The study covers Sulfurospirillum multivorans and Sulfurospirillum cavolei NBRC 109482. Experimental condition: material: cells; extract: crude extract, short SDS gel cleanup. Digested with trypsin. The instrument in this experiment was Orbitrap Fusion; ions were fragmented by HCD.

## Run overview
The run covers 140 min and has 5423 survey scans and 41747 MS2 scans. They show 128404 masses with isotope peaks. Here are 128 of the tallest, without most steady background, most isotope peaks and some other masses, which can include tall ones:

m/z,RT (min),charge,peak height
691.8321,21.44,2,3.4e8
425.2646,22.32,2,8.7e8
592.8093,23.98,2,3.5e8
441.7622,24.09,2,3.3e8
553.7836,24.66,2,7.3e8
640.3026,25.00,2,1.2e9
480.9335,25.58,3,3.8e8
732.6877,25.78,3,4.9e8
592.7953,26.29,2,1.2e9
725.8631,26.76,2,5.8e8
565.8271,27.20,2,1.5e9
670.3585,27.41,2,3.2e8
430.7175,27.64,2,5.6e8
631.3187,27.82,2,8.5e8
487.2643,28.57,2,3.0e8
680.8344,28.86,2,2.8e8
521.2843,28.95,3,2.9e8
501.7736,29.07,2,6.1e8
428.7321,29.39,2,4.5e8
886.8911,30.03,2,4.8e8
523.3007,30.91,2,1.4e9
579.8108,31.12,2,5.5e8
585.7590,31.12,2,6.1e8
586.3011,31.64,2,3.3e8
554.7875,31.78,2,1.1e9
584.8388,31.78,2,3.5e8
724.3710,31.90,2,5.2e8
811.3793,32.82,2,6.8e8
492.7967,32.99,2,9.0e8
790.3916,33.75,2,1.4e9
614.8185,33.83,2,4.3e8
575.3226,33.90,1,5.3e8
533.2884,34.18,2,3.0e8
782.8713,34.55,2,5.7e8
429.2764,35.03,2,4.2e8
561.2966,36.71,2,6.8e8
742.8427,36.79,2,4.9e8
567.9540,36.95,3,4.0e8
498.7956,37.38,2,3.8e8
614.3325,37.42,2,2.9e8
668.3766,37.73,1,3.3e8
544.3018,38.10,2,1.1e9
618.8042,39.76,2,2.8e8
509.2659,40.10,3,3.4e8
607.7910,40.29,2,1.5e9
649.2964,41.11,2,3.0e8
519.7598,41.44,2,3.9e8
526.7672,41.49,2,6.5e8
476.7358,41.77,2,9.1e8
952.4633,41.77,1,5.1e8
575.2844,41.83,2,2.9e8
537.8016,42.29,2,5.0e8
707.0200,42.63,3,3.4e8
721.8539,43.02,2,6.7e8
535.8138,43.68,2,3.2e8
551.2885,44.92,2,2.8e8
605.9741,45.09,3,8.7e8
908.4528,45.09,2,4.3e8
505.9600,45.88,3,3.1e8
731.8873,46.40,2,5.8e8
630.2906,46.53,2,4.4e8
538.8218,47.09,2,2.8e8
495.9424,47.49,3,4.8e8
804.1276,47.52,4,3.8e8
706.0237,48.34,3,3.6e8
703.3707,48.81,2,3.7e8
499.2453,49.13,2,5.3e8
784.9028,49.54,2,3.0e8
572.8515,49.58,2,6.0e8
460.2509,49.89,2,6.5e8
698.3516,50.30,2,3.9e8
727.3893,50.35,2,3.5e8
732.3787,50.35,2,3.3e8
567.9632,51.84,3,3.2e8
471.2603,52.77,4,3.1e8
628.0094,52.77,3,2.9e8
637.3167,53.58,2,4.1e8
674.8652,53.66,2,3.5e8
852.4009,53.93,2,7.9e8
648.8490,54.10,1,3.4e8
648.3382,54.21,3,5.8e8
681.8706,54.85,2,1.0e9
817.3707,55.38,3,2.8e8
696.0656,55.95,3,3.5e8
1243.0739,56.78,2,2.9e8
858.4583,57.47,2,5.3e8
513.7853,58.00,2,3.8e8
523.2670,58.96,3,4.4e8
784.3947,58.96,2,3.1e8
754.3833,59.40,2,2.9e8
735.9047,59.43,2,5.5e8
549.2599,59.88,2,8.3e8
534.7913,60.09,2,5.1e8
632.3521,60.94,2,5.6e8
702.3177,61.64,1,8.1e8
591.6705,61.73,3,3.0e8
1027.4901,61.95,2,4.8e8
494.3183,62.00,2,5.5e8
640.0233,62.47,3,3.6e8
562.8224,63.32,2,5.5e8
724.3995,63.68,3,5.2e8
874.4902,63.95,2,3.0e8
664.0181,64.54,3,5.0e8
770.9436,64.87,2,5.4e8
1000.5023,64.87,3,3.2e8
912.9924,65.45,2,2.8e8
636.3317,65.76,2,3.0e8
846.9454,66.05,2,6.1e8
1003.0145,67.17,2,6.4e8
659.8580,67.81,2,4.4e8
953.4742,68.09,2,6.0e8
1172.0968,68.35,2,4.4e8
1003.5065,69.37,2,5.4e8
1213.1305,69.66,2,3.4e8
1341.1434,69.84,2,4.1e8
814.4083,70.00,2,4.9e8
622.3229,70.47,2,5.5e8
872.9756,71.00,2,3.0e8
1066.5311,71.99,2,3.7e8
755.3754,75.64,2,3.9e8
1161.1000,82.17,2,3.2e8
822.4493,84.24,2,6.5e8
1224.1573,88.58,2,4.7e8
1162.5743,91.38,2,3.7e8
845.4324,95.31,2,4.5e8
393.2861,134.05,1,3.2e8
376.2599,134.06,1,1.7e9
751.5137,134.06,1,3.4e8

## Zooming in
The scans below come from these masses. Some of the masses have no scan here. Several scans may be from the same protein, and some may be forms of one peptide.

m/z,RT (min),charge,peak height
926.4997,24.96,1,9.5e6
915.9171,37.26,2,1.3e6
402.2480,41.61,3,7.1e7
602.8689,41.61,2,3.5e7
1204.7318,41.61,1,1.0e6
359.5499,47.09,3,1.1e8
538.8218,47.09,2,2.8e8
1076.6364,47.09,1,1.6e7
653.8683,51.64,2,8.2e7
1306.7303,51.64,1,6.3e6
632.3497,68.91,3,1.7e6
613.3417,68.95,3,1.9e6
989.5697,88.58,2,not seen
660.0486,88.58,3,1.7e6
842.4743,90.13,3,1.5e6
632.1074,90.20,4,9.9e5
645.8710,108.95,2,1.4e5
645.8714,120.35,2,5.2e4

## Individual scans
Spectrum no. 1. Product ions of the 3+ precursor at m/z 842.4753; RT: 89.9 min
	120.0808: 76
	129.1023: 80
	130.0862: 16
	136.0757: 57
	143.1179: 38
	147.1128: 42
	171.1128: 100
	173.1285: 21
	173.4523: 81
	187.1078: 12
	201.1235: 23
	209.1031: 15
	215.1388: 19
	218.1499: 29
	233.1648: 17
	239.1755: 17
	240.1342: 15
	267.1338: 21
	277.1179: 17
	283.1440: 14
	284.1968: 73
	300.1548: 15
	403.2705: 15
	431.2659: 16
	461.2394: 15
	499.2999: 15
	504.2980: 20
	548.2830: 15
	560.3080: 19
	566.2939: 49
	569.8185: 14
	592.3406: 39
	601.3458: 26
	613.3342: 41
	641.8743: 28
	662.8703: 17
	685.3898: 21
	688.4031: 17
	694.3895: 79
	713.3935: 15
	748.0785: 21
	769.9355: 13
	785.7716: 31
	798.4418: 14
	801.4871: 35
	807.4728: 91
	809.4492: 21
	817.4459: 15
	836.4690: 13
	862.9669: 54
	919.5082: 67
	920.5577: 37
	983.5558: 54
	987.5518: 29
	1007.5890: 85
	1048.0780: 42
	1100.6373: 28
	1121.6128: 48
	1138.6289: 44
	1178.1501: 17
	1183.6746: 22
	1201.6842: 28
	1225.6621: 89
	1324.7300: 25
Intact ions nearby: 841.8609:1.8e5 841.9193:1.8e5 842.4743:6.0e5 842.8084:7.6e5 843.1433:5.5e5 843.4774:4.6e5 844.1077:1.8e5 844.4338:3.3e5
Peak identities: 147.1128 = y1 +K | 218.1499 = y2 +A | 566.2939 = y5 +NSF | 694.3895 = y6 +K | 807.4728 = y7 +I | 920.5577 = y8 +I | 1007.5890 = y9 +S | 504.2980 = y9^2 | 1138.6289 = y10 +M | 569.8185 = y10^2 | 1225.6621 = y11 +S | 613.3342 = y11^2 | 1324.7300 = y12 +V | 662.8703 = y12^2 | 713.3935 = y13^2 +T | 769.9355 = y14^2 +L | 862.9669 = y16^2 +GE | 919.5082 = y17^2 +L | 983.5558 = y18^2 +K | 1048.0780 = y19^2 +E | 1121.6128 = y20^2 +F | 748.0785 = y20^3 | 1178.1501 = y21^2 +L | 785.7716 = y21^3 | 809.4492 = y22^3 +A | 171.1128 = b2 +VA | 284.1968 = b3 +L | 431.2659 = b4 +F | 560.3080 = b5 +E | 688.4031 = b6 +K | 801.4871 = b7 +L | 987.5518 = b9 +GE | 1100.6373 = b10 +L | 1201.6842 = b11 +T | 601.3458 = b11^2 | 129.1023 = y1-18 | 130.0862 = y1-17 | 201.1235 = y2-17 | 548.2830 = y5-18 | 1183.6746 = b11-18 | 592.3406 = b11-18^2 | 641.8743 = b12-18^2 | 685.3898 = b13-18^2 | 143.1179 = a2 | 403.2705 = a4 | 836.4690 = precursor-18^3 | 187.1078 = internal-VS | 215.1388 = internal-LT | 277.1179 = internal-FE | 300.1548 = internal-LGE | 461.2394 = internal-ALFE | 120.0808 = imm(F)
Peptide: VALFEKLGELTVSMSIIKNSFAK (0.99)
Source protein: Aspartate ammonia-lyase (aspA2, A0AA86E0R0)

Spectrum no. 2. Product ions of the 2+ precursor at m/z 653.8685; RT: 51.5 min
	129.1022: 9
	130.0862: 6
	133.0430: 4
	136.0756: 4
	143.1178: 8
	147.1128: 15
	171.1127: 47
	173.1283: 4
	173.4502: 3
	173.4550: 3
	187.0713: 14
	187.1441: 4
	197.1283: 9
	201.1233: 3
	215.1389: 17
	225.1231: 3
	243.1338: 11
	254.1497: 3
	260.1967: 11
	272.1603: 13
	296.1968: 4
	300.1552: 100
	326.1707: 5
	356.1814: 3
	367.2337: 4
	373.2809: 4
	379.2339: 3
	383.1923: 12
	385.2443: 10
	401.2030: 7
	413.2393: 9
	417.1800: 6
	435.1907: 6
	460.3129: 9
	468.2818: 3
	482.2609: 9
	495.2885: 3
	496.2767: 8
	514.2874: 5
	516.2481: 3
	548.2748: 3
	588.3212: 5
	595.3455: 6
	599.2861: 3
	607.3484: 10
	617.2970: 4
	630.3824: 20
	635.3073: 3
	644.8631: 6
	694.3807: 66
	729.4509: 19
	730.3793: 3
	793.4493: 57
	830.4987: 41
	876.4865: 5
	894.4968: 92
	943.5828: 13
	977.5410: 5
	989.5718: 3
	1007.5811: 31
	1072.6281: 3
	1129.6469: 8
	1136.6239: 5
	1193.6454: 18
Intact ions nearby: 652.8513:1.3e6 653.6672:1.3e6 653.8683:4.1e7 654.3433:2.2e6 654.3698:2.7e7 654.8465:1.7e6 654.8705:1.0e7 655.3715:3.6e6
Peak identities: 147.1128 = y1 +K | 260.1967 = y2 +I | 373.2809 = y3 +I | 460.3129 = y4 +S | 607.3484 = y5 +M[+15.9949] | 694.3807 = y6 +S | 793.4493 = y7 +V | 894.4968 = y8 +T | 1007.5811 = y9 +L | 1136.6239 = y10 +E | 1193.6454 = y11 +G | 171.1127 = b2 +LG | 300.1552 = b3 +E | 413.2393 = b4 +L | 514.2874 = b5 +T | 129.1022 = y1-18 | 130.0862 = y1-17 | 630.3824 = y6-64 | 729.4509 = y7-64 | 830.4987 = y8-64 | 876.4865 = y8-18 | 943.5828 = y9-64 | 989.5718 = y9-18 | 495.2885 = y9-18^2 | 1072.6281 = y10-64 | 1129.6469 = y11-64 | 588.3212 = y11-18^2 | 496.2767 = b5-18 | 595.3455 = b6-18 | 143.1178 = a2 | 272.1603 = a3 | 385.2443 = a4 | 644.8631 = precursor-18^2 | 173.1283 = internal-TV-28 | 187.0713 = internal-GE | 187.1441 = internal-LT-28 | 197.1283 = internal-LT-18 | 201.1233 = internal-TV | 215.1389 = internal-LT | 225.1231 = internal-EL-18 | 243.1338 = internal-EL | 401.2030 = internal-GELT | 435.1907 = internal-TVSM[+15.9949]
Peptide: LGELTVSM[+15.9949]SIIK (0.99)
Source protein: Aspartate ammonia-lyase (aspA2, A0AA86E0R0)

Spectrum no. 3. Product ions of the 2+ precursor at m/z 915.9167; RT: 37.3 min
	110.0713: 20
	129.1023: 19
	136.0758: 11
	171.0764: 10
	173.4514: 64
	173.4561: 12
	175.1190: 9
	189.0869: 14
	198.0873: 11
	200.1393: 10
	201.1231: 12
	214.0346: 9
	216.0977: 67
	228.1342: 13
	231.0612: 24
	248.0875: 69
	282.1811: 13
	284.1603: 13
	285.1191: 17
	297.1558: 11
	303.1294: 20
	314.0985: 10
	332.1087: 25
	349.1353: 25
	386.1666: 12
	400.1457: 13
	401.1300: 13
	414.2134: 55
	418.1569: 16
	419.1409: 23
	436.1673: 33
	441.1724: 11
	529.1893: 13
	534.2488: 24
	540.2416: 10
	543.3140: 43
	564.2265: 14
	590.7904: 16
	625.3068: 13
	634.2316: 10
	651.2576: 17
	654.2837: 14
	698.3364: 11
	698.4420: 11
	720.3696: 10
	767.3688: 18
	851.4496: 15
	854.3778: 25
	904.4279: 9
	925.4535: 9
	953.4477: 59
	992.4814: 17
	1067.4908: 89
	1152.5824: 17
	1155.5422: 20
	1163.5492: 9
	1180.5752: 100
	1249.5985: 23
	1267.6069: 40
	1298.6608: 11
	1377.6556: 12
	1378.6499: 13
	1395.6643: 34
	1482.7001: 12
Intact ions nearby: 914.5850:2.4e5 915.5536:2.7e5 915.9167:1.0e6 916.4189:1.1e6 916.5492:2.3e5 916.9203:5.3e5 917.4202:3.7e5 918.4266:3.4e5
Peak identities: 248.0875 = y2 +ND | 349.1353 = y3 +T | 436.1673 = y4 +S | 564.2265 = y5 +Q | 651.2576 = y6 +S | 414.2134 = b3 +YLH | 625.3068 = b5 +PN | 854.3778 = b7 +ND | 953.4477 = b8 +V | 1067.4908 = b9 +N | 534.2488 = b9^2 | 1180.5752 = b10 +L | 590.7904 = b10^2 | 1267.6069 = b11 +S | 1395.6643 = b12 +Q | 698.3364 = b12^2 | 1482.7001 = b13 +S | 231.0612 = y2-17 | 332.1087 = y3-17 | 418.1569 = y4-18 | 419.1409 = y4-17 | 634.2316 = y6-17 | 1163.5492 = b10-17 | 1249.5985 = b11-18 | 1377.6556 = b12-18 | 1378.6499 = b12-17 | 925.4535 = a8 | 1152.5824 = a10 | 171.0764 = internal-ST-18 | 189.0869 = internal-ST | 198.0873 = internal-SQ-18 | 200.1393 = internal-NL-28 | 201.1231 = internal-LS | 216.0977 = internal-SQ | 228.1342 = internal-NL | 285.1191 = internal-SQS-18 | 303.1294 = internal-SQS | 441.1724 = internal-PNND | 540.2416 = internal-PNNDV | 654.2837 = internal-PNNDVN | 110.0713 = imm(H) | 136.0758 = imm(Y)
Peptide: YLHPNNDVNLSQSTND (0.99)
Source protein: Aspartate ammonia-lyase (aspA2, A0AA86E0R0)

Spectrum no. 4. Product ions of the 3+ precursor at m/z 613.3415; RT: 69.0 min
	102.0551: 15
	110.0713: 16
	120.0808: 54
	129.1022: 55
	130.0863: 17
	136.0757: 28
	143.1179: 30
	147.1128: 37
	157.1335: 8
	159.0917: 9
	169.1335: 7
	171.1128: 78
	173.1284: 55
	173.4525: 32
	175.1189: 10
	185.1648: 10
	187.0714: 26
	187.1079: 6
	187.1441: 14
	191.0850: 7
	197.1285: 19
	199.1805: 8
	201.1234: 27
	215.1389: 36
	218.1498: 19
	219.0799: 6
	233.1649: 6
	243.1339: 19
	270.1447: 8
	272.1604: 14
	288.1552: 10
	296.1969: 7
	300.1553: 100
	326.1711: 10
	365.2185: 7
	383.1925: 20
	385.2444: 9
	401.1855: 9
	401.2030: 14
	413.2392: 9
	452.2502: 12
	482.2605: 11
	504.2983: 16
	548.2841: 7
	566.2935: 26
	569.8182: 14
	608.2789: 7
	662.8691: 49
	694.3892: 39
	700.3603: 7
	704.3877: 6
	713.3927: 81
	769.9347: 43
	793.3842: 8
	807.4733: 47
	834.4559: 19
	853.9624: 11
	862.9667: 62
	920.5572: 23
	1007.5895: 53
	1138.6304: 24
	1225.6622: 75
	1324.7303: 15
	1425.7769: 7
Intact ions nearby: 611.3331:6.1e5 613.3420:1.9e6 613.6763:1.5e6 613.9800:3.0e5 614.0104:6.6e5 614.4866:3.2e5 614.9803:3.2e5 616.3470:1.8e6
Compared with scan 1, this peptide measures about 687.40 Da lighter. Recurring here: scan 1's y10, y10^2, y11, y12, y12^2, y13^2, y14^2 and y16^2. Moved by the same mass, divided by the ion's charge: that scan's b9 to 300.1553 (b3 here), b10 to 413.2392 (b4 here), y21^2 to 834.4559 (y15^2 here).
Peak identities: 147.1128 = y1 +K | 218.1498 = y2 +A | 365.2185 = y3 +F | 452.2502 = y4 +S | 566.2935 = y5 +N | 694.3892 = y6 +K | 807.4733 = y7 +I | 920.5572 = y8 +I | 1007.5895 = y9 +S | 504.2983 = y9^2 | 1138.6304 = y10 +M | 569.8182 = y10^2 | 1225.6622 = y11 +S | 1324.7303 = y12 +V | 662.8691 = y12^2 | 1425.7769 = y13 +T | 713.3927 = y13^2 | 769.9347 = y14^2 +L | 834.4559 = y15^2 +E | 862.9667 = y16^2 +G | 171.1128 = b2 +LG | 300.1553 = b3 +E | 413.2392 = b4 +L | 129.1022 = y1-18 | 130.0863 = y1-17 | 201.1234 = y2-17 | 548.2841 = y5-18 | 704.3877 = y13-18^2 | 853.9624 = y16-18^2 | 143.1179 = a2 | 272.1604 = a3 | 385.2444 = a4 | 187.0714 = internal-GE | 187.1079 = internal-VS | 187.1441 = internal-LT-28 | 191.0850 = internal-SM-28 | 197.1285 = internal-LT-18 | 215.1389 = internal-LT | 219.0799 = internal-SM | 243.1339 = internal-EL | 270.1447 = internal-TVS-18 | 288.1552 = internal-TVS | 401.2030 = internal-GELT | 102.0551 = imm(E) | 120.0808 = imm(F)
Peptide: LGELTVSMSIIKNSFAK (0.99)
Source protein: Aspartate ammonia-lyase (aspA2, A0AA86E0R0)

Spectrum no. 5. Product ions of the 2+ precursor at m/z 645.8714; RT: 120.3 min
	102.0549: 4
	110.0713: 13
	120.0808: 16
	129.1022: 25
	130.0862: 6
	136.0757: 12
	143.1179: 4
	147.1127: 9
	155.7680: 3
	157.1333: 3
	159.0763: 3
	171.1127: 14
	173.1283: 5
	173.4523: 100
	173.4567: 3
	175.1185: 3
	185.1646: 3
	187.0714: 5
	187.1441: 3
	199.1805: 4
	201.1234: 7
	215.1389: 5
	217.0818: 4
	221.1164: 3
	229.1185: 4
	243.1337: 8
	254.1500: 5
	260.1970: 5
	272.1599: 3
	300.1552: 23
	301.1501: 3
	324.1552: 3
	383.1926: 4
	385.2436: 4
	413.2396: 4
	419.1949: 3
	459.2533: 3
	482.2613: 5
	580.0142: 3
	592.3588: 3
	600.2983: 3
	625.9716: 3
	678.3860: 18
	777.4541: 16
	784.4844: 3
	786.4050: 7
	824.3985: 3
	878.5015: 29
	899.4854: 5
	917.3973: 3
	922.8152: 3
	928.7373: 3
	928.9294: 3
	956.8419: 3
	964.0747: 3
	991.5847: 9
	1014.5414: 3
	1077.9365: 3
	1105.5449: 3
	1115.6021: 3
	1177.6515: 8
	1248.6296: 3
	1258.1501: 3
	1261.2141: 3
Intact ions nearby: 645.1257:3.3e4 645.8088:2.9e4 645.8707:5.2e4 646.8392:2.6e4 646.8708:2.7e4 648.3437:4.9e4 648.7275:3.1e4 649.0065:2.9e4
Relative to scan 2, the neutral mass is about 15.99 Da lighter. Shared peaks include scan 2's b2, b3, b4, y1 and y2. Moved by the same mass: scan 2's y6 to 678.3860, y7 to 777.4541, y8 to 878.5015, y9 to 991.5847, y11 to 1177.6515.
Peak identities: 147.1127 = y1 +K | 260.1970 = y2 +I | 678.3860 = y6 | 777.4541 = y7 +V | 878.5015 = y8 +T | 991.5847 = y9 +L | 1177.6515 = y11 +GE | 171.1127 = b2 +LG | 300.1552 = b3 +E | 413.2396 = b4 +L | 129.1022 = y1-18 | 130.0862 = y1-17 | 143.1179 = a2 | 272.1599 = a3 | 385.2436 = a4 | 419.1949 = internal-TVSM | 102.0549 = imm(E)
Peptide: LGELTVSMSIIK (0.99)
Source protein: Aspartate ammonia-lyase (aspA2, A0AA86E0R0)

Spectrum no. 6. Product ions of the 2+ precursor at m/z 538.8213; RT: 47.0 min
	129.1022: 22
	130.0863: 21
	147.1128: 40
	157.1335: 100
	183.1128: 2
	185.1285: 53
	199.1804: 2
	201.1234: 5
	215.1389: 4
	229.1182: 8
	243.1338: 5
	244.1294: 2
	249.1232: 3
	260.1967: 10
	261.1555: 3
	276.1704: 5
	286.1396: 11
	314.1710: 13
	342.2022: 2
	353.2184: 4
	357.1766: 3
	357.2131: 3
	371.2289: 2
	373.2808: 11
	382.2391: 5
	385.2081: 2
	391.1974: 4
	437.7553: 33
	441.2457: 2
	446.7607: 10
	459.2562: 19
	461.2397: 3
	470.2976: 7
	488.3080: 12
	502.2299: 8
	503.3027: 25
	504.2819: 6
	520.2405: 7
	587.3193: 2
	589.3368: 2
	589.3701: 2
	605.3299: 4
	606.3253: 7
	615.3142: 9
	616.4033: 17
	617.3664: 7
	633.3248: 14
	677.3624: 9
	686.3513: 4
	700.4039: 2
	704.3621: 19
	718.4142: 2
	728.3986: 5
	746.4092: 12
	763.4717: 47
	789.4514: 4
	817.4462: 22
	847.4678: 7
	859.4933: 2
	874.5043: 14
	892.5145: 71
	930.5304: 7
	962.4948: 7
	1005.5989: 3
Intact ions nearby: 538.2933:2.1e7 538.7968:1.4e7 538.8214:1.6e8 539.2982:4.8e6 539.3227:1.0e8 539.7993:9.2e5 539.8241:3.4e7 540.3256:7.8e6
Peak identities: 147.1128 = y1 +K | 260.1967 = y2 +I | 373.2808 = y3 +I | 488.3080 = y4 +D | 616.4033 = y5 +K | 763.4717 = y6 +F | 382.2391 = y6^2 | 892.5145 = y7 +E | 446.7607 = y7^2 | 1005.5989 = y8 +L | 503.3027 = y8^2 | 185.1285 = b2 +AL | 314.1710 = b3 +E | 461.2397 = b4 +F | 589.3368 = b5 +K | 704.3621 = b6 +D | 817.4462 = b7 +I | 930.5304 = b8 +I | 129.1022 = y1-18 | 130.0863 = y1-17 | 470.2976 = y4-18 | 874.5043 = y7-18 | 437.7553 = y7-18^2 | 686.3513 = b6-18 | 157.1335 = a2 | 789.4514 = a7 | 201.1234 = internal-DI-28 | 215.1389 = internal-LE-28 | 229.1182 = internal-DI | 243.1338 = internal-LE | 244.1294 = internal-KD | 276.1704 = internal-FK | 342.2022 = internal-DII | 357.2131 = internal-KDI | 391.1974 = internal-FKD | 504.2819 = internal-FKDI | 520.2405 = internal-EFKD
Peptide: ALEFKDIIK (0.99)
Source protein: Aspartate ammonia-lyase (aspA2, A0AA86E0R0)

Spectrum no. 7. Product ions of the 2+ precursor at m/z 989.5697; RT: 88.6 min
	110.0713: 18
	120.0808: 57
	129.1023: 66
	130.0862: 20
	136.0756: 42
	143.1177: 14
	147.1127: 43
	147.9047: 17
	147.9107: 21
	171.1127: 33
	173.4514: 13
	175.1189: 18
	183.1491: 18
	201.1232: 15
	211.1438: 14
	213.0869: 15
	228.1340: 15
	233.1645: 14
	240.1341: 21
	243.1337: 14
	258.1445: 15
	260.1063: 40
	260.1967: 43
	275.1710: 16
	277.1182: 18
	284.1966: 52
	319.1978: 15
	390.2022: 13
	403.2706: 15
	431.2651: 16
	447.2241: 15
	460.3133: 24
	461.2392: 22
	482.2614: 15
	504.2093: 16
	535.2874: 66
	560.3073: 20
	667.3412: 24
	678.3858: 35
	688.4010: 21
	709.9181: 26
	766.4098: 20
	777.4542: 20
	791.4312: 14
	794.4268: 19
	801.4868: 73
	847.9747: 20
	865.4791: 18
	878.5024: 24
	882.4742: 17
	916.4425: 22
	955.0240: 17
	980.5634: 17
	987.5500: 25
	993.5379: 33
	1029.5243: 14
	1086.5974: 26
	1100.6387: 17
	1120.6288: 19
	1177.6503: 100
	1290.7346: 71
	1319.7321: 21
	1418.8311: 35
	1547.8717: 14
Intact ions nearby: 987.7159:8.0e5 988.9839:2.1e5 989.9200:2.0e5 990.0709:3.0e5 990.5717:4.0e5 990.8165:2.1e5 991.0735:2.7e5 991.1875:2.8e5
Against scan 1, this peptide measures about 547.28 Da lighter. Recurring here: that scan's b3, b4, b5, b6, b7, b9, b10 and y1. Shifted by that mass, divided by the ion's charge: that scan's y7 to 260.1967 (y2 here), y9 to 460.3133 (y4 here), y11 to 678.3858 (y6 here), y12 to 777.4542 (y7 here), y18^2 to 709.9181 (y13^2 here).
Peak identities: 147.1127 = y1 +K | 260.1967 = y2 +I | 460.3133 = y4 +SI | 678.3858 = y6 +SM | 777.4542 = y7 +V | 878.5024 = y8 +T | 1120.6288 = y10 +EL | 1177.6503 = y11 +G | 1290.7346 = y12 +L | 1418.8311 = y13 +K | 709.9181 = y13^2 | 1547.8717 = y14 +E | 847.9747 = y15^2 +F | 171.1127 = b2 +VA | 284.1966 = b3 +L | 431.2651 = b4 +F | 560.3073 = b5 +E | 688.4010 = b6 +K | 801.4868 = b7 +L | 987.5500 = b9 +GE | 1100.6387 = b10 +L | 129.1023 = y1-18 | 130.0862 = y1-17 | 794.4268 = b15-18^2 | 143.1177 = a2 | 403.2706 = a4 | 980.5634 = precursor-18^2 | 201.1232 = internal-TV | 240.1341 = internal-EK-18 | 243.1337 = internal-EL | 258.1445 = internal-EK | 277.1182 = internal-FE | 390.2022 = internal-LFE | 461.2392 = internal-ALFE | 120.0808 = imm(F)
Peptide: VALFEKLGELTVSMSIIK (0.99)
Source protein: Aspartate ammonia-lyase (aspA2, A0AA86E0R0)

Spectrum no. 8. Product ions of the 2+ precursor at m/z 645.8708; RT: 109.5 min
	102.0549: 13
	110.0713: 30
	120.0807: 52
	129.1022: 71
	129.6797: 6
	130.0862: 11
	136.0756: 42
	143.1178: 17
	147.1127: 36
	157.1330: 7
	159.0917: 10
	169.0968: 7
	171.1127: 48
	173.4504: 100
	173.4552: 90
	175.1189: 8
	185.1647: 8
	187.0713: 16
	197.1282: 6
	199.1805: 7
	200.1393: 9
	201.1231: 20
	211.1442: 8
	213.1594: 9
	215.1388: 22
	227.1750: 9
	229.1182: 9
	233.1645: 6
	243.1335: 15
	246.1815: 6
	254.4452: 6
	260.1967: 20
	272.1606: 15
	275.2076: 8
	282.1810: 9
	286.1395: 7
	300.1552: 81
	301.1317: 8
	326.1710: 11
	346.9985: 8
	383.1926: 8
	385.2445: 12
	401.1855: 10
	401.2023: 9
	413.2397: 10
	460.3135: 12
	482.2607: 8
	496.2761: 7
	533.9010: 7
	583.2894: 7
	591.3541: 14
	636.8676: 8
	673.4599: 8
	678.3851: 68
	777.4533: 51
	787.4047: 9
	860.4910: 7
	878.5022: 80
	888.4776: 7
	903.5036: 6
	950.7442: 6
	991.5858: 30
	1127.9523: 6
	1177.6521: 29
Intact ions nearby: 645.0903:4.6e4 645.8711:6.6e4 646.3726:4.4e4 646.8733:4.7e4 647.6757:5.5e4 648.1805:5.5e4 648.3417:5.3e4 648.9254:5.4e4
The same precursor as scan 5, but 11 min earlier. Shared peaks include that scan's b4, y1, y2, y6, y7, y8, y9 and y11.
Peak identities: 147.1127 = y1 +K | 260.1967 = y2 +I | 460.3135 = y4 +SI | 591.3541 = y5 +M | 678.3851 = y6 +S | 777.4533 = y7 +V | 878.5022 = y8 +T | 991.5858 = y9 +L | 1177.6521 = y11 +GE | 171.1127 = b2 +LG | 300.1552 = b3 +E | 413.2397 = b4 +L | 129.1022 = y1-18 | 130.0862 = y1-17 | 860.4910 = y8-18 | 496.2761 = b5-18 | 143.1178 = a2 | 272.1606 = a3 | 385.2445 = a4 | 636.8676 = precursor-18^2 | 187.0713 = internal-GE | 197.1282 = internal-LT-18 | 199.1805 = internal-II-28 | 201.1231 = internal-TV | 215.1388 = internal-LT | 227.1750 = internal-II | 243.1335 = internal-EL | 401.2023 = internal-GELT | 102.0549 = imm(E)
Peptide: LGELTVSMSIIK (0.99)
Source protein: Aspartate ammonia-lyase (aspA2, A0AA86E0R0)

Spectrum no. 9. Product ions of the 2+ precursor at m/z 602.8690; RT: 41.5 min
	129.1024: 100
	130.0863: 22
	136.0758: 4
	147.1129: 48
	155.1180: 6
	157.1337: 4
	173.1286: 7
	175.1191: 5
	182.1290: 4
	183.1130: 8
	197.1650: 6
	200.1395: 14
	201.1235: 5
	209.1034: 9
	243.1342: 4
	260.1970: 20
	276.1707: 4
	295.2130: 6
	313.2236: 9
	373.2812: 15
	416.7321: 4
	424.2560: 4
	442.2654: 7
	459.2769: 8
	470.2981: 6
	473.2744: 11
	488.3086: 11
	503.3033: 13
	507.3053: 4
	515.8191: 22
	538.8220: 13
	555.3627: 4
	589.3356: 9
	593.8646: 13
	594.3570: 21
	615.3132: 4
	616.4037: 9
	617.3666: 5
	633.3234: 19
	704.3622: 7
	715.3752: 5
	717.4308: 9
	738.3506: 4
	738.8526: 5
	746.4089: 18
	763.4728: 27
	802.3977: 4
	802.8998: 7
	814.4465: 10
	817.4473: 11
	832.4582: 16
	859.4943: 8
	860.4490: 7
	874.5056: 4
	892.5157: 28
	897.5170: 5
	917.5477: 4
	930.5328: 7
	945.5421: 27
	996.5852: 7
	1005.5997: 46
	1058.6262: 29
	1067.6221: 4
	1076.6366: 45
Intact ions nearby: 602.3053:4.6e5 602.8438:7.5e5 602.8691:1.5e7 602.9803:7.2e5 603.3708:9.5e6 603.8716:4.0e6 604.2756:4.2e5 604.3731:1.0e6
Relative to scan 6, this peptide measures about 128.10 Da heavier. The peaks in common include that scan's y2, y3, y4, y5, y6, y7, y8 and y8^2. Shifted by that mass: that scan's b2 to 313.2236 (b3 here), b3 to 442.2654 (b4 here), b4 to 589.3356 (b5 here), b5 to 717.4308 (b6 here), b6 to 832.4582 (b7 here).
Peak identities: 147.1129 = y1 +K | 260.1970 = y2 +I | 373.2812 = y3 +I | 488.3086 = y4 +D | 616.4037 = y5 +K | 763.4728 = y6 +F | 892.5157 = y7 +E | 1005.5997 = y8 +L | 503.3033 = y8^2 | 1076.6366 = y9 +A | 538.8220 = y9^2 | 200.1395 = b2 +KA | 313.2236 = b3 +L | 442.2654 = b4 +E | 589.3356 = b5 +F | 717.4308 = b6 +K | 832.4582 = b7 +D | 416.7321 = b7^2 | 945.5421 = b8 +I | 473.2744 = b8^2 | 1058.6262 = b9 +I | 129.1024 = y1-18 | 130.0863 = y1-17 | 470.2981 = y4-18 | 874.5056 = y7-18 | 182.1290 = b2-18 | 183.1130 = b2-17 | 295.2130 = b3-18 | 424.2560 = b4-18 | 814.4465 = b7-18 | 917.5477 = a8 | 593.8646 = precursor-18^2 | 594.3570 = precursor-17^2 | 243.1342 = internal-LE | 276.1707 = internal-FK
Peptide: KALEFKDIIK (0.99)
Source protein: Aspartate ammonia-lyase (aspA2, A0AA86E0R0)

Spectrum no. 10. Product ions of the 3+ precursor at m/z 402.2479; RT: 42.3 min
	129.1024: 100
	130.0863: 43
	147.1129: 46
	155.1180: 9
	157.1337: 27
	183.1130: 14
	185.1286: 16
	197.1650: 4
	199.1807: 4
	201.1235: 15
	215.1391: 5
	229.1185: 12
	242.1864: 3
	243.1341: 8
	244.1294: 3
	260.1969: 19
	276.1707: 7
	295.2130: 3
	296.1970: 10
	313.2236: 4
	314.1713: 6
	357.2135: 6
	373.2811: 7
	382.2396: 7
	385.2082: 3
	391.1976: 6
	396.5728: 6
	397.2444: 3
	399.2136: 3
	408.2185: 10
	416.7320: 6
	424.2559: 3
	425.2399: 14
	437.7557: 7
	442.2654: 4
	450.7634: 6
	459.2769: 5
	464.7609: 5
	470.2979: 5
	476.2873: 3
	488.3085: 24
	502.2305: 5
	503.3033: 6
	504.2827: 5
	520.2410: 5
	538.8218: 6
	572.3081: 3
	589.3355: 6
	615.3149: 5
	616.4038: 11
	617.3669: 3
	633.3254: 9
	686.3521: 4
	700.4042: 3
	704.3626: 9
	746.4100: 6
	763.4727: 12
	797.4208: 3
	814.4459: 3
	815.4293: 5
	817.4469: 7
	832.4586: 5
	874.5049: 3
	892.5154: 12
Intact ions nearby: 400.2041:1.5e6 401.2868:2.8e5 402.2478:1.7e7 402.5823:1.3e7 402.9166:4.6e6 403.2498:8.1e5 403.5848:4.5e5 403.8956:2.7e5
Same neutral mass as scan 9, at another charge. The peaks in common include scan 9's y2, y3, y4, y5, y6, y7, y8^2 and y9^2.
Peak identities: 147.1129 = y1 +K | 260.1969 = y2 +I | 373.2811 = y3 +I | 488.3085 = y4 +D | 616.4038 = y5 +K | 763.4727 = y6 +F | 382.2396 = y6^2 | 892.5154 = y7 +E | 503.3033 = y8^2 +L | 538.8218 = y9^2 +A | 313.2236 = b3 +KAL | 442.2654 = b4 +E | 589.3355 = b5 +F | 832.4586 = b7 +KD | 416.7320 = b7^2 | 129.1024 = y1-18 | 130.0863 = y1-17 | 242.1864 = y2-18 | 470.2979 = y4-18 | 874.5049 = y7-18 | 437.7557 = y7-18^2 | 183.1130 = b2-17 | 295.2130 = b3-18 | 296.1970 = b3-17 | 424.2559 = b4-18 | 425.2399 = b4-17 | 572.3081 = b5-17 | 700.4042 = b6-17 | 814.4459 = b7-18 | 815.4293 = b7-17 | 408.2185 = b7-17^2 | 464.7609 = b8-17^2 | 396.5728 = precursor-17^3 | 157.1337 = internal-AL-28 | 185.1286 = internal-AL | 201.1235 = internal-DI-28 | 215.1391 = internal-LE-28 | 229.1185 = internal-DI | 243.1341 = internal-LE | 244.1294 = internal-KD | 276.1707 = internal-FK | 314.1713 = internal-ALE | 357.2135 = internal-KDI | 391.1976 = internal-FKD | 504.2827 = internal-FKDI | 520.2410 = internal-EFKD
Peptide: KALEFKDIIK (0.99)
Source protein: Aspartate ammonia-lyase (aspA2, A0AA86E0R0)

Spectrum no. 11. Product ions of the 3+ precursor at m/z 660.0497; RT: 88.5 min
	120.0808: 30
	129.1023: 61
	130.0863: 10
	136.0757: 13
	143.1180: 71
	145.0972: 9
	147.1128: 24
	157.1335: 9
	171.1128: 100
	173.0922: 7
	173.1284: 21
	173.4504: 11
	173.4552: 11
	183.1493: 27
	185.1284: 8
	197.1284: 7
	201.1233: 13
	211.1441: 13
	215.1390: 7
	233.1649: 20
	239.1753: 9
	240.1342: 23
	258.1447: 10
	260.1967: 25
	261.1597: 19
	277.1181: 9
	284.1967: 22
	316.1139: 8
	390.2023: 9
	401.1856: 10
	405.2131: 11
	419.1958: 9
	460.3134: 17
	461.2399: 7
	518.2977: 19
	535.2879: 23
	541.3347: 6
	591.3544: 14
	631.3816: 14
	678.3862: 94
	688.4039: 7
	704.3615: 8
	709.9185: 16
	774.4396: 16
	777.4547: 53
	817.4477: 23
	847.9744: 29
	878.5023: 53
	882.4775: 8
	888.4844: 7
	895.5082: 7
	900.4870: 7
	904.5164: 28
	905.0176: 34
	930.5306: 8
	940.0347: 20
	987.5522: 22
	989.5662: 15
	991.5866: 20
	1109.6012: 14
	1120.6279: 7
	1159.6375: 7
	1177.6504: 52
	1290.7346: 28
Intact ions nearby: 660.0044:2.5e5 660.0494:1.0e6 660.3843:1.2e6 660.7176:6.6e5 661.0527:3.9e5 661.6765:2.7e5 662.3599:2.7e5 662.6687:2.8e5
The same neutral mass as scan 7, at another charge and at about the same time. Recurring here: that scan's y6, y7, y8, y10, y11, y12, y13^2 and y15^2.
Peak identities: 147.1128 = y1 +K | 260.1967 = y2 +I | 460.3134 = y4 +SI | 591.3544 = y5 +M | 678.3862 = y6 +S | 777.4547 = y7 +V | 878.5023 = y8 +T | 991.5866 = y9 +L | 1120.6279 = y10 +E | 1177.6504 = y11 +G | 1290.7346 = y12 +L | 709.9185 = y13^2 +K | 774.4396 = y14^2 +E | 847.9744 = y15^2 +F | 904.5164 = y16^2 +L | 940.0347 = y17^2 +A | 171.1128 = b2 +VA | 284.1967 = b3 +L | 688.4039 = b6 +FEK | 987.5522 = b9 +LGE | 129.1023 = y1-18 | 130.0863 = y1-17 | 1159.6375 = y11-18 | 895.5082 = y16-18^2 | 143.1180 = a2 | 989.5662 = precursor^2 | 157.1335 = internal-AL-28 | 173.1284 = internal-TV-28 | 185.1284 = internal-AL | 197.1284 = internal-LT-18 | 201.1233 = internal-TV | 215.1390 = internal-LT | 233.1649 = internal-LF-28 | 240.1342 = internal-EK-18 | 258.1447 = internal-EK | 261.1597 = internal-LF | 277.1181 = internal-FE | 390.2023 = internal-LFE | 405.2131 = internal-FEK | 419.1958 = internal-TVSM | 461.2399 = internal-ALFE | 518.2977 = internal-LFEK | 120.0808 = imm(F) | 905.0176 = y16^2+i
Peptide: VALFEKLGELTVSMSIIK (0.99)
Source protein: Aspartate ammonia-lyase (aspA2, A0AA86E0R0)

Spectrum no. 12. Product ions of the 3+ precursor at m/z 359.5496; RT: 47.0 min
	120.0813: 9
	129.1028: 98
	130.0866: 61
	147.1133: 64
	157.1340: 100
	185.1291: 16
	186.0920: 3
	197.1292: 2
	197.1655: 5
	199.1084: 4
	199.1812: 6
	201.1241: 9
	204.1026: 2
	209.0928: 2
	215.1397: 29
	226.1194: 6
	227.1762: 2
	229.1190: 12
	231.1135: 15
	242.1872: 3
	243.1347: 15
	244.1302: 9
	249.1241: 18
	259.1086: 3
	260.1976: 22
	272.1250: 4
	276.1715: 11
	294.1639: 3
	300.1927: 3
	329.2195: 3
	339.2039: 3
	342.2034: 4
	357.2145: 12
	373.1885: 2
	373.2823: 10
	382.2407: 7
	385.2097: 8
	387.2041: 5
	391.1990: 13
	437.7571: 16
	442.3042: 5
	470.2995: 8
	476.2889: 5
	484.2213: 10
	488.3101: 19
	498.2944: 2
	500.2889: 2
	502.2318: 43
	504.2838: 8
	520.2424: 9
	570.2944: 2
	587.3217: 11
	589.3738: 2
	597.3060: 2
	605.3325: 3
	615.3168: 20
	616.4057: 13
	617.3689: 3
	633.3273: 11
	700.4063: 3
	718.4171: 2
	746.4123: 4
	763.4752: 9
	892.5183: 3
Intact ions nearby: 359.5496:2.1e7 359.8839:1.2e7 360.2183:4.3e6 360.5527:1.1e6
The same neutral mass as scan 6, in a different charge state and at about the same time. Shared peaks include that scan's y1, y2, y3, y4, y5, y6, y6^2 and y7.
Peak identities: 147.1133 = y1 +K | 260.1976 = y2 +I | 373.2823 = y3 +I | 488.3101 = y4 +D | 616.4057 = y5 +K | 763.4752 = y6 +F | 382.2407 = y6^2 | 892.5183 = y7 +E | 185.1291 = b2 +AL | 129.1028 = y1-18 | 130.0866 = y1-17 | 242.1872 = y2-18 | 470.2995 = y4-18 | 300.1927 = y5-17^2 | 437.7571 = y7-18^2 | 157.1340 = a2 | 199.1812 = internal-II-28 | 201.1241 = internal-DI-28 | 215.1397 = internal-LE-28 | 227.1762 = internal-II | 229.1190 = internal-DI | 243.1347 = internal-LE | 244.1302 = internal-KD | 276.1715 = internal-FK | 342.2034 = internal-DII | 357.2145 = internal-KDI | 391.1990 = internal-FKD | 504.2838 = internal-FKDI | 520.2424 = internal-EFKD | 120.0813 = imm(F)
Peptide: ALEFKDIIK (0.99)
Source protein: Aspartate ammonia-lyase (aspA2, A0AA86E0R0)

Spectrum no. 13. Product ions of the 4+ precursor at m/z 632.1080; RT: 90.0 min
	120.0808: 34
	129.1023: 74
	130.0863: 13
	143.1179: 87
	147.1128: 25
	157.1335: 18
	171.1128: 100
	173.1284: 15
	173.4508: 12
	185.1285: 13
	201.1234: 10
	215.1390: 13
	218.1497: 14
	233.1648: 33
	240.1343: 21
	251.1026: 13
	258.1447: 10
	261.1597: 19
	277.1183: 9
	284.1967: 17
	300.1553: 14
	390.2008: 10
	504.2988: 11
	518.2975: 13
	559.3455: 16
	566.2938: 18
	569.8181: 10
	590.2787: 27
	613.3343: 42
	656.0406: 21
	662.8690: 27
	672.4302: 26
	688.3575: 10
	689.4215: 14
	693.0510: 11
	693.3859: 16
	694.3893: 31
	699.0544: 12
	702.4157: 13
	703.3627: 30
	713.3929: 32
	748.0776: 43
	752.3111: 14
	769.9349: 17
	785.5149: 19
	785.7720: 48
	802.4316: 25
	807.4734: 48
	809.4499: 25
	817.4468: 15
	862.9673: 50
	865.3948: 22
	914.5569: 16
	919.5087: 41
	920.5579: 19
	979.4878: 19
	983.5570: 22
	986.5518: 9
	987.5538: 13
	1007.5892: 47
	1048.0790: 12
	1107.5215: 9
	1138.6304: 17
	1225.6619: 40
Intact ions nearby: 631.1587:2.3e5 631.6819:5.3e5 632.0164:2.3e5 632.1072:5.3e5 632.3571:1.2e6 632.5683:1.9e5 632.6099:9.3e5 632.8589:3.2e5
The same neutral mass as scan 1, at another charge and at about the same time. The peaks in common include scan 1's y14^2, y16^2, y17^2, y18^2, y19^2, y20^3, y21^3 and y22^3.
Peak identities: 147.1128 = y1 +K | 218.1497 = y2 +A | 566.2938 = y5 +NSF | 694.3893 = y6 +K | 807.4734 = y7 +I | 920.5579 = y8 +I | 1007.5892 = y9 +S | 504.2988 = y9^2 | 1138.6304 = y10 +M | 569.8181 = y10^2 | 1225.6619 = y11 +S | 613.3343 = y11^2 | 662.8690 = y12^2 +V | 713.3929 = y13^2 +T | 769.9349 = y14^2 +L | 862.9673 = y16^2 +GE | 919.5087 = y17^2 +L | 983.5570 = y18^2 +K | 656.0406 = y18^3 | 1048.0790 = y19^2 +E | 699.0544 = y19^3 | 748.0776 = y20^3 +F | 785.7720 = y21^3 +L | 809.4499 = y22^3 +A | 171.1128 = b2 +VA | 284.1967 = b3 +L | 987.5538 = b9 | 129.1023 = y1-18 | 130.0863 = y1-17 | 201.1234 = y2-17 | 143.1179 = a2 | 157.1335 = internal-AL-28 | 185.1285 = internal-AL | 215.1390 = internal-LT | 233.1648 = internal-LF-28 | 240.1343 = internal-EK-18 | 258.1447 = internal-EK | 261.1597 = internal-LF | 277.1183 = internal-FE | 300.1553 = internal-LGE | 390.2008 = internal-LFE | 518.2975 = internal-LFEK | 120.0808 = imm(F)
Peptide: VALFEKLGELTVSMSIIKNSFAK (0.99)
Source protein: Aspartate ammonia-lyase (aspA2, A0AA86E0R0)
Looks chimeric with: DYSKEEILEIIDLAIK [z=3] - 559.3455 = y5 | 672.4302 = y6 | 752.3111 = b6 | 785.5149 = y7 | 865.3948 = b7 | 914.5569 = y8 | 1107.5215 = b9

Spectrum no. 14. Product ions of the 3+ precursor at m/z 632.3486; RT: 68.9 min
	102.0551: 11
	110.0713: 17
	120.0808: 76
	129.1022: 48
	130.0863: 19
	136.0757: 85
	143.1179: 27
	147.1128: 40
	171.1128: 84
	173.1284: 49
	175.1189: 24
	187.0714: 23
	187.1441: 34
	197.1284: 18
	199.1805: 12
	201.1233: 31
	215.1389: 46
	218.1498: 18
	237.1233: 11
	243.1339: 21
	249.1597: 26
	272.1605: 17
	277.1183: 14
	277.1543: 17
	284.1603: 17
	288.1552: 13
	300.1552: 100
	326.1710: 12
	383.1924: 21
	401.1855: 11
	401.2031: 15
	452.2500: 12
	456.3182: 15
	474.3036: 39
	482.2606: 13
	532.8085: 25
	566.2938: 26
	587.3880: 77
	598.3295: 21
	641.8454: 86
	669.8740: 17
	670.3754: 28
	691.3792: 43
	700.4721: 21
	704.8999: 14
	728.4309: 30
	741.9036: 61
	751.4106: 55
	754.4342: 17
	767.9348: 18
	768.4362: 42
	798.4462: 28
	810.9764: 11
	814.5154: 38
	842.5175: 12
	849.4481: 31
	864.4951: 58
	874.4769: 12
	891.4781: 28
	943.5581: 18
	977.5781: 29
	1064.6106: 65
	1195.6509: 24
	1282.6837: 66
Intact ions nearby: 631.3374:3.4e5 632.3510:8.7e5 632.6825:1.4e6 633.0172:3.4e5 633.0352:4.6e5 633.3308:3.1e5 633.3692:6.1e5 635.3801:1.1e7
Compared with scan 4, this peptide measures about 57.02 Da heavier. Recurring here: that scan's b2, b3, y1, y2, y4 and y5. Shifted by that mass, divided by the ion's charge: that scan's y6 to 751.4106, y7 to 864.4951, y8 to 977.5781, y9 to 1064.6106, y9^2 to 532.8085.
Peak identities: 147.1128 = y1 +K | 218.1498 = y2 +A | 452.2500 = y4 +SF | 566.2938 = y5 +N | 751.4106 = y6 +K[+57.0215] | 864.4951 = y7 +I | 977.5781 = y8 +I | 1064.6106 = y9 +S | 532.8085 = y9^2 | 1195.6509 = y10 +M | 598.3295 = y10^2 | 1282.6837 = y11 +S | 641.8454 = y11^2 | 691.3792 = y12^2 +V | 741.9036 = y13^2 +T | 798.4462 = y14^2 +L | 891.4781 = y16^2 +GE | 171.1128 = b2 +LG | 300.1552 = b3 +E | 129.1022 = y1-18 | 130.0863 = y1-17 | 201.1233 = y2-17 | 143.1179 = a2 | 272.1605 = a3 | 187.0714 = internal-GE | 187.1441 = internal-LT-28 | 197.1284 = internal-LT-18 | 215.1389 = internal-LT | 243.1339 = internal-EL | 288.1552 = internal-TVS | 401.2031 = internal-GELT | 102.0551 = imm(E) | 120.0808 = imm(F)
Peptide: LGELTVSMSIIK[+57.0215]NSFAK (0.90)
Source protein: Aspartate ammonia-lyase (aspA2, A0AA86E0R0)

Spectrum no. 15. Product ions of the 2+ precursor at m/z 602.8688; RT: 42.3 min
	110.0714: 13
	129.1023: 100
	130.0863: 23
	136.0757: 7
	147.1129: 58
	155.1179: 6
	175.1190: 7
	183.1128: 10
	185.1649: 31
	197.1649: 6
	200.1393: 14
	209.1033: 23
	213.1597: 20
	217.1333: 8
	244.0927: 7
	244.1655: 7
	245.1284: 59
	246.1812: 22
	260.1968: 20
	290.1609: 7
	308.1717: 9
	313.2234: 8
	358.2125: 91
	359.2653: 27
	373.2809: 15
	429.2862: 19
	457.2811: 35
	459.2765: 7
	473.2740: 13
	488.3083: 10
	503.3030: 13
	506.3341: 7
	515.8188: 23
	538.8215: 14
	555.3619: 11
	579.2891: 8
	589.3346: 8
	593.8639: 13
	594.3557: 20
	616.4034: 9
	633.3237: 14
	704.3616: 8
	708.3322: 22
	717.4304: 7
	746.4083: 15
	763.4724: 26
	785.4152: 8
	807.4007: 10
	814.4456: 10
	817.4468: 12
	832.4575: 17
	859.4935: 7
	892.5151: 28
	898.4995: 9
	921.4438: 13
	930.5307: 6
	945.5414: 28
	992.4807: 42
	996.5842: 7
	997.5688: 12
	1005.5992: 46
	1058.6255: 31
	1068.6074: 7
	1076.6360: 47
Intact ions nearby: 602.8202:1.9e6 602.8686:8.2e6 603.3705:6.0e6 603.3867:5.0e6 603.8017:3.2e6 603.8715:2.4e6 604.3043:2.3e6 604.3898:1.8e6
Same precursor as scan 9. The peaks in common include that scan's y4, y5, y6, y7, y8, y8^2, y9 and y9^2.
Peak identities: 147.1129 = y1 +K | 260.1968 = y2 +I | 373.2809 = y3 +I | 488.3083 = y4 +D | 616.4034 = y5 +K | 763.4724 = y6 +F | 892.5151 = y7 +E | 1005.5992 = y8 +L | 503.3030 = y8^2 | 1076.6360 = y9 +A | 538.8215 = y9^2 | 200.1393 = b2 +KA | 313.2234 = b3 +L | 589.3346 = b5 +EF | 717.4304 = b6 +K | 832.4575 = b7 +D | 945.5414 = b8 +I | 473.2740 = b8^2 | 1058.6255 = b9 +I | 129.1023 = y1-18 | 130.0863 = y1-17 | 183.1128 = b2-17 | 814.4456 = b7-18 | 593.8639 = precursor-18^2 | 594.3557 = precursor-17^2
Peptide: KALEFKDIIK (0.99)
Source protein: Aspartate ammonia-lyase (aspA2, A0AA86E0R0)
Looks chimeric with: LVANVEEGFAR [z=2] - 175.1190 = y1 | 213.1597 = b2 | 579.2891 = y5 | 708.3322 = y6 | 807.4007 = y7 | 921.4438 = y8 | 992.4807 = y9

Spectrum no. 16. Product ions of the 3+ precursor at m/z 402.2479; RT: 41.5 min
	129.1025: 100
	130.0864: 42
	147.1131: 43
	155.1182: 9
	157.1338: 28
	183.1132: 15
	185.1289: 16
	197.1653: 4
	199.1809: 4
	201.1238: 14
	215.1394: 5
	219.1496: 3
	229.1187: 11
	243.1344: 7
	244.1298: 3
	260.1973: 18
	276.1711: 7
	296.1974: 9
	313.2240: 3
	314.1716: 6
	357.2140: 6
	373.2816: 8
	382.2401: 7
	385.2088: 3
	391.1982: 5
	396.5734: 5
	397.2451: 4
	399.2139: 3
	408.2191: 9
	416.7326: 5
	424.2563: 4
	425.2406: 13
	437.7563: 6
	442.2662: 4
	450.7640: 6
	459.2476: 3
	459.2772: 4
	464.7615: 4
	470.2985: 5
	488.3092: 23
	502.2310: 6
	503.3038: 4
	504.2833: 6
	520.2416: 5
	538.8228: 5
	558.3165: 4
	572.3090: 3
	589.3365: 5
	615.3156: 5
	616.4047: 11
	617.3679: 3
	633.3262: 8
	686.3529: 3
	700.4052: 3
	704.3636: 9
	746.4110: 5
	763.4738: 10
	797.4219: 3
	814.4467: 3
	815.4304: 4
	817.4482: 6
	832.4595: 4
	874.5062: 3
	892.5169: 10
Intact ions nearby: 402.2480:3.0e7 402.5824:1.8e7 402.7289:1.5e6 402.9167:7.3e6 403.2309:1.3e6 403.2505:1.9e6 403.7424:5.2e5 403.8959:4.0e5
Same precursor as scan 10. Shared peaks include that scan's y3, y4, y5, y6, y6^2, y7, y8^2 and y9^2.
Peak identities: 147.1131 = y1 +K | 260.1973 = y2 +I | 373.2816 = y3 +I | 488.3092 = y4 +D | 616.4047 = y5 +K | 763.4738 = y6 +F | 382.2401 = y6^2 | 892.5169 = y7 +E | 503.3038 = y8^2 +L | 538.8228 = y9^2 +A | 313.2240 = b3 +KAL | 442.2662 = b4 +E | 589.3365 = b5 +F | 832.4595 = b7 +KD | 416.7326 = b7^2 | 129.1025 = y1-18 | 130.0864 = y1-17 | 470.2985 = y4-18 | 874.5062 = y7-18 | 437.7563 = y7-18^2 | 183.1132 = b2-17 | 296.1974 = b3-17 | 424.2563 = b4-18 | 425.2406 = b4-17 | 572.3090 = b5-17 | 700.4052 = b6-17 | 814.4467 = b7-18 | 815.4304 = b7-17 | 408.2191 = b7-17^2 | 464.7615 = b8-17^2 | 396.5734 = precursor-17^3 | 157.1338 = internal-AL-28 | 185.1289 = internal-AL | 201.1238 = internal-DI-28 | 215.1394 = internal-LE-28 | 229.1187 = internal-DI | 243.1344 = internal-LE | 244.1298 = internal-KD | 276.1711 = internal-FK | 314.1716 = internal-ALE | 357.2140 = internal-KDI | 391.1982 = internal-FKD | 504.2833 = internal-FKDI | 520.2416 = internal-EFKD
Peptide: KALEFKDIIK (0.99)
Source protein: Aspartate ammonia-lyase (aspA2, A0AA86E0R0)

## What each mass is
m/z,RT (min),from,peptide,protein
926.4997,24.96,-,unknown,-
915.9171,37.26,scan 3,YLHPNNDVNLSQSTND,aspA2
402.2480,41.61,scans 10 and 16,KALEFKDIIK,aspA2
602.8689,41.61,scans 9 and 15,KALEFKDIIK,aspA2
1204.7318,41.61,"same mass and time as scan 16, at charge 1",KALEFKDIIK,aspA2
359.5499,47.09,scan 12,ALEFKDIIK,aspA2
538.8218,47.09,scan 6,ALEFKDIIK,aspA2
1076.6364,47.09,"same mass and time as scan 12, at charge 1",ALEFKDIIK,aspA2
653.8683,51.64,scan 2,LGELTVSM[+15.9949]SIIK,aspA2
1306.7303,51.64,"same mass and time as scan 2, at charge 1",LGELTVSM[+15.9949]SIIK,aspA2
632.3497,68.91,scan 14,LGELTVSMSIIK[+57.0215]NSFAK,aspA2
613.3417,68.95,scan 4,LGELTVSMSIIKNSFAK,aspA2
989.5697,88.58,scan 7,VALFEKLGELTVSMSIIK,aspA2
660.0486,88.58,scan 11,VALFEKLGELTVSMSIIK,aspA2
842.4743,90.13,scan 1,VALFEKLGELTVSMSIIKNSFAK,aspA2
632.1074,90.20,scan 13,VALFEKLGELTVSMSIIKNSFAK,aspA2
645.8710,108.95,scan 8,LGELTVSMSIIK,aspA2
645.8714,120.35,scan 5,LGELTVSMSIIK,aspA2

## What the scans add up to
- Scans 1, 2, 3, 4, 5, 6, 7, 8, 9, 10, 11, 12, 13, 14, 15 and 16: 7 peptides of Aspartate ammonia-lyase (aspA2, A0AA86E0R0). These scans cover residues 128-143 and 151-183 of its 468 residues.